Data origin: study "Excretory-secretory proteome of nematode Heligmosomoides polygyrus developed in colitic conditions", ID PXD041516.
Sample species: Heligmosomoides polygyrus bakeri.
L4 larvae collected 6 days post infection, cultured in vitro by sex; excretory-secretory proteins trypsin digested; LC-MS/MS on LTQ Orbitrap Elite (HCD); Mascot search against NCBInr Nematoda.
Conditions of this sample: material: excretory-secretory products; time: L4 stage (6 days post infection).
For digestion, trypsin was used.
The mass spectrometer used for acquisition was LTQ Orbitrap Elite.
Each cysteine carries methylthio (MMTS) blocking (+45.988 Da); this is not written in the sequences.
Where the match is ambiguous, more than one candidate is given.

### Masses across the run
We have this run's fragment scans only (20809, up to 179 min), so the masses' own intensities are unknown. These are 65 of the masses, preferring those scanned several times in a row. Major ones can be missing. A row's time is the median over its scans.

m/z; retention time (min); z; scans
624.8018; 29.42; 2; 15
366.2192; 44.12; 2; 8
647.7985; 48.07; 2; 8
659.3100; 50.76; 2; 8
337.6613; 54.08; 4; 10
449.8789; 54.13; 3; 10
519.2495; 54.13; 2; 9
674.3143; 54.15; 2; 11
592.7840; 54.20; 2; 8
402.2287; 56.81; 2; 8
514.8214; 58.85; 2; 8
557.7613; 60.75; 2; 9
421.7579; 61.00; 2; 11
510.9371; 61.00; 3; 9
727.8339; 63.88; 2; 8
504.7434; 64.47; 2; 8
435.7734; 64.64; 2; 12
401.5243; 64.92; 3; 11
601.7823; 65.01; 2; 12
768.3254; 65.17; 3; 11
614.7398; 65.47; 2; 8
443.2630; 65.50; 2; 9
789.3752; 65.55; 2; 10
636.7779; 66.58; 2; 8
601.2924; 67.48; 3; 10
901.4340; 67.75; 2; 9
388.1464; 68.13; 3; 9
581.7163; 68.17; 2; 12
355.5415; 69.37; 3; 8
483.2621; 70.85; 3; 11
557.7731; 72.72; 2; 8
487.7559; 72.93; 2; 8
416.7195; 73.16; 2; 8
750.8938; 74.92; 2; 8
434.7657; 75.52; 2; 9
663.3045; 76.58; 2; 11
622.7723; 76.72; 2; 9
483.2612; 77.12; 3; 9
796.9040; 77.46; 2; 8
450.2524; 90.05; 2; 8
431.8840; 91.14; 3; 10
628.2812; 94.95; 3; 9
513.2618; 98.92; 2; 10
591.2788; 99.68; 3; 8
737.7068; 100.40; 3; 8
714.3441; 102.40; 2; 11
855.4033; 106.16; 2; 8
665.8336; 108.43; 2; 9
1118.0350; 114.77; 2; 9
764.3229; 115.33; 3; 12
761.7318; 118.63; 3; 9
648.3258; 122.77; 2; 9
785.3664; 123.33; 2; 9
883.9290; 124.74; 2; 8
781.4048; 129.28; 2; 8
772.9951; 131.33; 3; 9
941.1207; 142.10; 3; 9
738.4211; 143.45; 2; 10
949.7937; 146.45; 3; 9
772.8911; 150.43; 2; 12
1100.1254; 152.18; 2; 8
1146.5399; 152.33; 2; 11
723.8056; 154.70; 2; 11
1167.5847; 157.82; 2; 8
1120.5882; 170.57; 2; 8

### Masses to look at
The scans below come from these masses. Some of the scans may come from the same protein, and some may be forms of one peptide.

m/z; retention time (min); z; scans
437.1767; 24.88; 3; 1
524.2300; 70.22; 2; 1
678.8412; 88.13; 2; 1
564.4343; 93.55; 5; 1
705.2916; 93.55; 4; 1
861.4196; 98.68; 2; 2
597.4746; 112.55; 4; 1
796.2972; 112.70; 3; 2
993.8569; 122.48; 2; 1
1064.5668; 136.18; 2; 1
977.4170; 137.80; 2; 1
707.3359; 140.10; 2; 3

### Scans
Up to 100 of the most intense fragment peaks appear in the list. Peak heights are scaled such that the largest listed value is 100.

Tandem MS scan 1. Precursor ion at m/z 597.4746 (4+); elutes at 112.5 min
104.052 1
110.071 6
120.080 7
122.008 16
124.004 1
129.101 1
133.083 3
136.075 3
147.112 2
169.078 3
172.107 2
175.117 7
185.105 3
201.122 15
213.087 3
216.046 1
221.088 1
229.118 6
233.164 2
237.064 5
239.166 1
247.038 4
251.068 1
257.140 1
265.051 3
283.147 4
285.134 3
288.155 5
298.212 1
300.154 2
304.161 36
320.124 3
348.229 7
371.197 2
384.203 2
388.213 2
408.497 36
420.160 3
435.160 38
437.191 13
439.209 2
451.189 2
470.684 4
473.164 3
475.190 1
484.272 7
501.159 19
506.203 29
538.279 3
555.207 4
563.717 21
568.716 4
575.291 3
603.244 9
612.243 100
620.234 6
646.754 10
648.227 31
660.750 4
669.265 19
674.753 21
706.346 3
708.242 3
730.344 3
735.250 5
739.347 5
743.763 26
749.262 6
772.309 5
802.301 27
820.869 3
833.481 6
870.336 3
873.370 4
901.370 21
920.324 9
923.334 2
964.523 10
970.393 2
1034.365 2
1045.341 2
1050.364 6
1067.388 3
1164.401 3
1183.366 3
Peak labels: 175.117: y1, 304.161: y2, 575.291: y4, 420.160: y6++, 470.684: y7++, 506.203: y8++, 563.717: y9++, 612.243: y10++, 408.497: y10+++, 669.265: y11++, 743.763: y12++, 870.336: y15++, 568.716: y19++++, 501.159: b4, 648.227: b5, 802.301: b7, 901.370: b8, 451.189: b8++, 1050.364: b9, 1164.401: b10, 923.334: y7-NH3, 555.207: y9-NH3++, 660.750: y11-NH3++, 735.250: y12-NH3++, 473.164: a4, 620.234: a5, 873.370: a8, 213.087: PD internal, 257.140: HF-CO internal, 285.134: HF internal, 384.203: VHF internal, 439.209: HFPG internal, 110.071: imm H, 120.080: imm F
Proposed peptide: DCVHFPGVCNPDATCDRDER
Chance of being right: 99%

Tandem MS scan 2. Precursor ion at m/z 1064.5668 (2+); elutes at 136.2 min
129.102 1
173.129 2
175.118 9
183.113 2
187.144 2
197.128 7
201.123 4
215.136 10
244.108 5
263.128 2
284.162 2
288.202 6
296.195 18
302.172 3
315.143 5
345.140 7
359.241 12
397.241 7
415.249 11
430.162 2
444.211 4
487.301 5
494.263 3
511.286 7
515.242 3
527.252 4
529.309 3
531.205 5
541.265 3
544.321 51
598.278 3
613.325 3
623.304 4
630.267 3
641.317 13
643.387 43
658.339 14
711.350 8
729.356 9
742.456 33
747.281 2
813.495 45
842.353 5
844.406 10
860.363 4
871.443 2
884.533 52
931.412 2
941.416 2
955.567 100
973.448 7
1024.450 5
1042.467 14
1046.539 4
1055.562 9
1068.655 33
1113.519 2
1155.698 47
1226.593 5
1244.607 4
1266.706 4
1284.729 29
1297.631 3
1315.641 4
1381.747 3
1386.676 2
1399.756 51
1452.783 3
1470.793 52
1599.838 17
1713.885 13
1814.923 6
Peak labels: 175.118: y1, 288.202: y2, 359.241: y3, 487.301: y4, 544.321: y5, 643.387: y6, 742.456: y7, 813.495: y8, 884.533: y9, 955.567: y10, 1068.655: y11, 1155.698: y12, 1284.729: y13, 1399.756: y14, 1470.793: y15, 1599.838: y16, 1713.885: y17, 1814.923: y18, 215.136: b2, 658.339: b6, 844.406: b8, 973.448: b9, 1244.607: b12, 1315.641: b13, 1386.676: b14, 1266.706: y13-H2O, 1381.747: y14-H2O, 1452.783: y15-H2O, 197.128: b2-H2O, 296.195: b3-H2O, 397.241: b4-H2O, 511.286: b5-H2O, 641.317: b6-NH3, 1042.467: b10-H2O, 1226.593: b12-H2O, 1297.631: b13-H2O, 187.144: a2, 1055.562: prec-H2O++, 173.129: TV-CO internal, 183.113: TV-H2O internal, 201.123: TV internal, 284.162: TVT-H2O internal, 302.172: TVT internal, 345.140: TNE internal, 444.211: VTNE internal
Proposed peptide: LTVTNEADESIAAAVVGQALR
Chance of being right: 99%

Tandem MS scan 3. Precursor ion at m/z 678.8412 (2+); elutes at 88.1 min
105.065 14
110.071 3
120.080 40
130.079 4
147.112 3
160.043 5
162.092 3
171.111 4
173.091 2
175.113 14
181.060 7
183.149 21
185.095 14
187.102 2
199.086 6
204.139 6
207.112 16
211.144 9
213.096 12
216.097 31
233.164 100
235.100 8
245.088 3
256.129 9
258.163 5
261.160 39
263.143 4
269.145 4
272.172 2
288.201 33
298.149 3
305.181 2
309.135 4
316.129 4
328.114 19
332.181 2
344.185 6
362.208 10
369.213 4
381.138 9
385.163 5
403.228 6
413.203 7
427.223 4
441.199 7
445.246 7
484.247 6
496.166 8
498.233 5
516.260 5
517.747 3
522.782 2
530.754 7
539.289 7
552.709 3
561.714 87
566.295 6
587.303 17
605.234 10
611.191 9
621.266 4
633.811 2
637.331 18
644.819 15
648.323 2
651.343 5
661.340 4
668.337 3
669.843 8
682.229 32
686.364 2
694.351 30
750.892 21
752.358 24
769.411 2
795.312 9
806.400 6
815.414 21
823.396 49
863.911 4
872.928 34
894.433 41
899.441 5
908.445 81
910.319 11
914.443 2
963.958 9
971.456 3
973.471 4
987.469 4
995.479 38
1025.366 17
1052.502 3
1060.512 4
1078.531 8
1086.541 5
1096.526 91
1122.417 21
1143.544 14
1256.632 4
Peak labels: 288.201: y2, 403.228: y3, 566.295: y4, 637.331: y5, 752.358: y6, 823.396: y7, 894.433: y8, 995.479: y9, 1096.526: y10, 261.160: b2, 362.208: b3, 445.246: b4-H2O, 233.164: a2, 669.843: prec-H2O++, 120.080: imm F
Proposed peptide: FITTAADAYDLR
Chance of being right: 99%

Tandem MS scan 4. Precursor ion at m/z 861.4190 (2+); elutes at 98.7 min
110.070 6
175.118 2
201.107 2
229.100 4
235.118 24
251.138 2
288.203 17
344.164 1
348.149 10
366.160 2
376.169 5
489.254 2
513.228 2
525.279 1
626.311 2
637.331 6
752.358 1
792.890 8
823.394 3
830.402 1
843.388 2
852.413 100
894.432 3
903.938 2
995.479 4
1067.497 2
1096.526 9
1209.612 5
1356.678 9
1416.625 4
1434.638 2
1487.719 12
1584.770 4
Relative to scan 3, the neutral mass is about 365.16 Da heavier. Shared peaks include that scan's y2, y5, y6, y7, y8, y9 and y10. Shifted by that mass: that scan's b2 to 626.311 (b5 here).
Peak labels: 175.118: y1, 288.203: y2, 637.331: y5, 752.358: y6, 823.394: y7, 894.432: y8, 995.479: y9, 1096.526: y10, 1209.612: y11, 1356.678: y12, 1487.719: y13, 1584.770: y14, 792.890: y14++, 235.118: b2, 366.160: b3, 513.228: b4, 626.311: b5, 1434.638: b13, 348.149: b3-H2O, 1067.497: b10-H2O, 1416.625: b13-H2O, 852.413: prec-H2O++, 201.107: PM-CO internal, 229.100: PM internal, 376.169: PMF internal, 489.254: PMFI internal, 110.070: imm H
Proposed peptide: HPMFITTAADAYDLR
Chance of being right: 99%

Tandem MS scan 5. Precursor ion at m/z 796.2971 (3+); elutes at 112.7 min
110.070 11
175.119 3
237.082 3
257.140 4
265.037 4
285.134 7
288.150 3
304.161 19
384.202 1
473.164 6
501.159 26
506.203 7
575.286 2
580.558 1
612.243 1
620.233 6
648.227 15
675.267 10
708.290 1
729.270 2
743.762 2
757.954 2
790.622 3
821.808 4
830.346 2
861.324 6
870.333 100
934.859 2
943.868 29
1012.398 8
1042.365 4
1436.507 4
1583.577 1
Same neutral mass as scan 1, at another charge and at about the same time. Recurring here: scan 1's b5, y1, y2, y4, y8++, y10++, y12++ and y15++.
Peak labels: 175.119: y1, 304.161: y2, 575.286: y4, 288.150: y4++, 506.203: y8++, 612.243: y10++, 743.762: y12++, 821.808: y14++, 870.333: y15++, 943.868: y16++, 1012.398: y17++, 675.267: y17+++, 708.290: y18+++, 757.954: y19+++, 501.159: b4, 648.227: b5, 1042.365: b18++, 861.324: y15-H2O++, 934.859: y16-H2O++, 473.164: a4, 620.233: a5, 790.622: prec-NH3+++, 257.140: HF-CO internal, 285.134: HF internal, 384.202: VHF internal, 110.070: imm H
Proposed peptide: DCVHFPGVCNPDATCDRDER
Chance of being right: 99%

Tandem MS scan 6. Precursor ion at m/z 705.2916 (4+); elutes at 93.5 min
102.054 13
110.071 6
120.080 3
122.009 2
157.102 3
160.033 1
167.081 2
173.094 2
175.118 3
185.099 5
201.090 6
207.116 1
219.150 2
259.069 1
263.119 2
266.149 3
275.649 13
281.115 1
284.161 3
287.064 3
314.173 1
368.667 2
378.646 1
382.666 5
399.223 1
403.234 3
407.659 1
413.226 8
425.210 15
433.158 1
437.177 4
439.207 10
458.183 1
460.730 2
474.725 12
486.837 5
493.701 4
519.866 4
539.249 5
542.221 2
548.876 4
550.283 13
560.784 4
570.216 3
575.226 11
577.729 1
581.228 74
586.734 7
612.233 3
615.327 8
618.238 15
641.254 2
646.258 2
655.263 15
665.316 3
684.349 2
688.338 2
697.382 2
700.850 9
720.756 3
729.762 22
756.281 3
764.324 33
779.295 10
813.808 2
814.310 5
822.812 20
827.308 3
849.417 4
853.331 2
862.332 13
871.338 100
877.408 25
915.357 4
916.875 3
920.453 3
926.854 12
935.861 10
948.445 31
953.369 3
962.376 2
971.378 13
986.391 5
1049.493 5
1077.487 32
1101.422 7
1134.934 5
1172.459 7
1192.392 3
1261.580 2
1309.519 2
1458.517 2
Peak labels: 175.118: y1, 413.226: y3, 207.116: y3++, 550.283: y4, 275.649: y4++, 665.316: y5, 814.310: y6, 407.659: y6++, 915.357: y7, 458.183: y7++, 986.391: y8, 493.701: y8++, 1101.422: y9, 1172.459: y10, 586.734: y10++, 1309.519: y11, 655.263: y11++, 437.177: y11+++, 1458.517: y12, 729.762: y12++, 779.295: y13++, 519.866: y13+++, 822.812: y14++, 548.876: y14+++, 871.338: y15++, 581.228: y15+++, 935.861: y16++, 971.378: y17++, 615.327: b5, 764.324: b6, 382.666: b6++, 877.408: b7, 439.207: b7++, 948.445: b8, 474.725: b8++, 1077.487: b9, 539.249: b9++, 1261.580: b11, 1134.934: b20++, 577.729: y10-H2O++, 646.258: y11-H2O++, 720.756: y12-H2O++, 813.808: y14-H2O++, 862.332: y15-H2O++, 926.854: y16-H2O++, 962.376: y17-H2O++, 219.150: a2, 849.417: a7, 920.453: a8, 1049.493: a9, 173.094: AT internal, 201.090: AE internal, 259.069: CH-CO internal, 266.149: PSV-H2O internal, 284.161: PSV internal, 287.064: CH internal, 314.173: IAE internal, 433.158: PSVC internal, 570.216: PSVCH internal, 641.254: PSVCHA internal, 102.054: imm E, 110.071: imm H, 120.080: imm F
Proposed peptide: FVRPDCIAEPSVCHADATCDHHTR
Chance of being right: 99%

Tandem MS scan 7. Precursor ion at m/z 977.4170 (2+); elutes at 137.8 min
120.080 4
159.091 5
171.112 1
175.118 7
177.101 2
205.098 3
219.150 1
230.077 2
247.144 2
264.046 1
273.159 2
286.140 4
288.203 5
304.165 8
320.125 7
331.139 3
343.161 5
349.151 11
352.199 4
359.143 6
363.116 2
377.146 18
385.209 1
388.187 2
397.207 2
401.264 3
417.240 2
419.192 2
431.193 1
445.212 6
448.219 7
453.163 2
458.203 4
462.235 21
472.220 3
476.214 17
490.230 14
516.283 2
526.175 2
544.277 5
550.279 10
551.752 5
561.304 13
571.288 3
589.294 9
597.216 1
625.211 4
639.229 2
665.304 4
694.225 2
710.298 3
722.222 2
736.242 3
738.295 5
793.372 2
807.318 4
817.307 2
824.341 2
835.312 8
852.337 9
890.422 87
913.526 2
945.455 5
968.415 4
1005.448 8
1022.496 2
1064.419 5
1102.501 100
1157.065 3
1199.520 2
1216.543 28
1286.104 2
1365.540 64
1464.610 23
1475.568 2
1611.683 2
Peak labels: 175.118: y1, 288.203: y2, 550.279: y4, 665.304: y5, 793.372: y6, 890.422: y7, 1005.448: y8, 1102.501: y9, 551.752: y9++, 1216.543: y10, 1365.540: y11, 1464.610: y12, 1611.683: y13, 171.112: b2, 286.140: b3, 343.161: b4, 490.230: b5, 589.294: b6, 738.295: b7, 852.337: b8, 1064.419: b10, 1199.520: y10-NH3, 472.220: b5-H2O, 571.288: b6-H2O, 835.312: b8-NH3, 462.235: a5, 561.304: a6, 710.298: a7, 824.341: a8, 968.415: prec-H2O++, 177.101: GF-CO internal, 205.098: GF internal, 219.150: FV-CO internal, 230.077: GDG internal, 247.144: FV internal, 264.046: CN internal, 304.165: GFV internal, 320.125: DGF internal, 363.116: VCN internal, 377.146: GDGF internal, 419.192: DGFV internal, 453.163: GFVC internal, 120.080: imm F
Proposed peptide: IGDGFVCNPDPQDCIIR
Chance of being right: 99%

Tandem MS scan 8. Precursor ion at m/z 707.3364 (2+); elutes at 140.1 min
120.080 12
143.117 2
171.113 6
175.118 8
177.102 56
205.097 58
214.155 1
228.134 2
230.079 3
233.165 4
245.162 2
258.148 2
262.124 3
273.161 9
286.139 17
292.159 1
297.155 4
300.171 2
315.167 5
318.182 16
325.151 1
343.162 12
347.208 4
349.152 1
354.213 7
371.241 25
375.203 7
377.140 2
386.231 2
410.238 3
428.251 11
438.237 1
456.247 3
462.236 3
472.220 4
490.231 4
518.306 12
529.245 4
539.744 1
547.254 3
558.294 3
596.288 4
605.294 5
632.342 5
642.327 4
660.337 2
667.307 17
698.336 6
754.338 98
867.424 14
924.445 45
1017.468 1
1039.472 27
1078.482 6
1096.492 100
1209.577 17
Peak labels: 175.118: y1, 371.241: y3, 518.306: y4, 667.307: y5, 754.338: y6, 867.424: y7, 924.445: y8, 1039.472: y9, 1096.492: y10, 1209.577: y11, 605.294: y11++, 205.097: b2, 318.182: b3, 375.203: b4, 490.231: b5, 547.254: b6, 660.337: b7, 354.213: y3-NH3, 1078.482: y10-H2O, 539.744: y10-H2O++, 596.288: y11-H2O++, 300.171: b3-H2O, 472.220: b5-H2O, 529.245: b6-H2O, 642.327: b7-H2O, 177.102: a2, 347.208: a4, 462.236: a5, 632.342: a7, 698.336: prec-H2O++, 143.117: LG-CO internal, 171.113: LG internal, 230.079: GDG internal, 258.148: GIS internal, 286.139: LGD internal, 343.162: LGDG internal, 120.080: imm F
Proposed peptide: GFLGDGISCFPVR
Chance of being right: 99%

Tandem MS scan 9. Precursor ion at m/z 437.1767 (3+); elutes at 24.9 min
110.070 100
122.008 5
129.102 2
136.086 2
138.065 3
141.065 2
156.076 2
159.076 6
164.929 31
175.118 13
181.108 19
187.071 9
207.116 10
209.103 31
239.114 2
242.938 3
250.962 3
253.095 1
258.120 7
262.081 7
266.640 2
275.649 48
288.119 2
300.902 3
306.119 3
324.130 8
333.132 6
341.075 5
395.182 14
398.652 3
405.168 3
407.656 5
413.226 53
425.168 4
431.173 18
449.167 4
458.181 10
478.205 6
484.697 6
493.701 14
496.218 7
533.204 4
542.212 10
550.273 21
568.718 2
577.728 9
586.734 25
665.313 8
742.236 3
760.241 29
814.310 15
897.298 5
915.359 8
Relative to scan 6, the neutral mass is about 1508.63 Da lighter. Recurring here: scan 6's y4++, y5, y6, y6++, y7, y7++, y8++ and y10++.
Peak labels: 175.118: y1, 413.226: y3, 207.116: y3++, 275.649: y4++, 665.313: y5, 814.310: y6, 407.656: y6++, 915.359: y7, 458.181: y7++, 493.701: y8++, 586.734: y10++, 209.103: b2, 324.130: b3, 496.218: b5, 760.241: b7, 897.298: b8, 266.640: y4-H2O++, 398.652: y6-H2O++, 484.697: y8-H2O++, 542.212: y9-H2O++, 577.728: y10-H2O++, 306.119: b3-H2O, 478.205: b5-H2O, 742.236: b7-H2O, 181.108: a2, 431.173: prec-H2O+++, 159.076: AD-CO internal, 187.071: AD internal, 239.114: HT internal, 253.095: DH internal, 288.119: DAT internal, 110.070: imm H
Proposed peptide: HADATCDHHTR
Chance of being right: 99%

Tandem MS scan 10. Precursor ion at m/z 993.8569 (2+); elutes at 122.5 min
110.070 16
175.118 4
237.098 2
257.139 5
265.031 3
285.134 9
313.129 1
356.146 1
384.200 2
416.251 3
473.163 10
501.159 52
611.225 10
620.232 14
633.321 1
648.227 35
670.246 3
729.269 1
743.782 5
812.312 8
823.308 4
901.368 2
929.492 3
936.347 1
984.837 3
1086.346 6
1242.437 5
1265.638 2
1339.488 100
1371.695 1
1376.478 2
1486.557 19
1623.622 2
Compared with scan 1, this peptide measures about 400.17 Da lighter. Recurring here: that scan's b4, b5, b8 and y1. Shifted by that mass, divided by the ion's charge: that scan's y15++ to 670.246 (y12++ here).
Peak labels: 175.118: y1, 611.225: y5, 823.308: y7, 1086.346: y9, 1242.437: y11, 1339.488: y12, 670.246: y12++, 1486.557: y13, 743.782: y13++, 1623.622: y14, 812.312: y14++, 936.347: y16++, 265.031: b2, 501.159: b4, 648.227: b5, 901.368: b8, 1376.478: b12, 473.163: a4, 620.232: a5, 257.139: HF-CO internal, 285.134: HF internal, 384.200: VHF internal, 110.070: imm H
Proposed peptide: DCVHFPGVCNPDATCDR
Chance of being right: 99%

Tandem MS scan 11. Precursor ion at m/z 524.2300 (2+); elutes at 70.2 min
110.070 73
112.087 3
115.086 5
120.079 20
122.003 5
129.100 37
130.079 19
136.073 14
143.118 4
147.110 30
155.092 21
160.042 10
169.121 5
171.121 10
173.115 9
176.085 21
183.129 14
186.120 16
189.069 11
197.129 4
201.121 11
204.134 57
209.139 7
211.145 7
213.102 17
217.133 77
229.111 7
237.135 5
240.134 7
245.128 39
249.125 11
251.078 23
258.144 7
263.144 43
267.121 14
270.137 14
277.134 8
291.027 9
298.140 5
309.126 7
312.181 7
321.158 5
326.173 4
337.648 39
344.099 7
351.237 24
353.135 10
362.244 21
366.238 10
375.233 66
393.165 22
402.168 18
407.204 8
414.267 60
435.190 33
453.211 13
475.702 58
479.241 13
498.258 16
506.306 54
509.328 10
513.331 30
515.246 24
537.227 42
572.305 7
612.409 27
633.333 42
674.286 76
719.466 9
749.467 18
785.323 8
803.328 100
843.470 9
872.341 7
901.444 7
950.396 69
Peak labels: 537.227: y4, 674.286: y5, 337.648: y5++, 803.328: y6, 402.168: y6++, 950.396: y7, 475.702: y7++, 245.128: b2, 785.323: y6-H2O, 393.165: y6-H2O++, 217.133: a2, 110.070: imm H, 112.087: imm R-NH3, 120.079: imm F
Proposed peptide: PFEHCNVR
Chance of being right: 95%

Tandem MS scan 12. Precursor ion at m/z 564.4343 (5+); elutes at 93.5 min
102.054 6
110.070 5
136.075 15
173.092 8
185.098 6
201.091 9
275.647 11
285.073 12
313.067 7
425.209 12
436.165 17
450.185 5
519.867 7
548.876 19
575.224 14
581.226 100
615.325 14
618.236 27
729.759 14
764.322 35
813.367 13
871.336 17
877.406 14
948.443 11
Same neutral mass as scan 6, in a different charge state and at about the same time. Shared peaks include that scan's b7, b8, y4++, y12++, y13+++, y14+++, y15++ and y15+++.
Peak labels: 275.647: y4++, 729.759: y12++, 519.867: y13+++, 548.876: y14+++, 871.336: y15++, 581.226: y15+++, 615.325: b5, 764.322: b6, 877.406: b7, 948.443: b8, 173.092: AT internal, 102.054: imm E, 110.070: imm H
Proposed peptide: FVRPDCIAEPSVCHADATCDHHTR
Chance of being right: 90%

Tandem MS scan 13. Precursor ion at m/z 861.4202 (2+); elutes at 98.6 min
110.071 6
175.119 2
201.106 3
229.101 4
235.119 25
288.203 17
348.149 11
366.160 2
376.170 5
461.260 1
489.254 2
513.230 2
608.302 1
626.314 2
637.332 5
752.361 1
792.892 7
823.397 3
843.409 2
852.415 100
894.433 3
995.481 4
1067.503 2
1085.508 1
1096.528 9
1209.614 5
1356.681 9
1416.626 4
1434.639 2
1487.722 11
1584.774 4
Same precursor as scan 4 and at about the same time. Recurring here: scan 4's y8, y9, y10, y11, y12, y13, y14 and y14++.
Peak labels: 175.119: y1, 288.203: y2, 637.332: y5, 752.361: y6, 823.397: y7, 894.433: y8, 995.481: y9, 1096.528: y10, 1209.614: y11, 1356.681: y12, 1487.722: y13, 1584.774: y14, 792.892: y14++, 235.119: b2, 366.160: b3, 513.230: b4, 626.314: b5, 1085.508: b10, 1434.639: b13, 348.149: b3-H2O, 608.302: b5-H2O, 1067.503: b10-H2O, 1416.626: b13-H2O, 852.415: prec-H2O++, 201.106: PM-CO internal, 229.101: PM internal, 376.170: PMF internal, 489.254: PMFI internal, 110.071: imm H
Proposed peptide: HPMFITTAADAYDLR
Chance of being right: 99%

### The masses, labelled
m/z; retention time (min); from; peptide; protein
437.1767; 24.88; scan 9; HADATCDHHTR; ZP domain-containing protein (A0A3P8AGS5)
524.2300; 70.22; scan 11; PFEHCNVR; ZP domain-containing protein (A0A3P8AGS5)
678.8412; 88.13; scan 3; FITTAADAYDLR; ZP domain-containing protein (A0A3P8AGS5)
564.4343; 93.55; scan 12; FVRPDCIAEPSVCHADATCDHHTR; ZP domain-containing protein (A0A3P8AGS5)
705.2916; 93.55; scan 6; FVRPDCIAEPSVCHADATCDHHTR; ZP domain-containing protein (A0A3P8AGS5)
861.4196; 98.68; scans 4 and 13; HPMFITTAADAYDLR; ZP domain-containing protein (A0A3P8AGS5)
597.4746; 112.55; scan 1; DCVHFPGVCNPDATCDRDER; ZP domain-containing protein (A0A3P8AGS5)
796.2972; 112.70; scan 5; DCVHFPGVCNPDATCDRDER; ZP domain-containing protein (A0A3P8AGS5)
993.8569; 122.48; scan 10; DCVHFPGVCNPDATCDR; ZP domain-containing protein (A0A3P8AGS5)
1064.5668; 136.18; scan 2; LTVTNEADESIAAAVVGQALR; ZP domain-containing protein (A0A3P8AGS5)
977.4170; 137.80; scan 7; IGDGFVCNPDPQDCIIR; ZP domain-containing protein (A0A3P8AGS5)
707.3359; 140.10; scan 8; GFLGDGISCFPVR; ZP domain-containing protein (A0A3P8AGS5)

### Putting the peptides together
- Scans 1, 2, 3, 4, 5, 6, 7, 8, 9, 10, 11, 12 and 13: 10 peptides of ZP domain-containing protein (HPBE_LOCUS13415, A0A3P8AGS5). These scans cover residues 16-39, 48-64, 135-154, 181-193, 365-372, 388-402 and 438-458 of its 690 residues.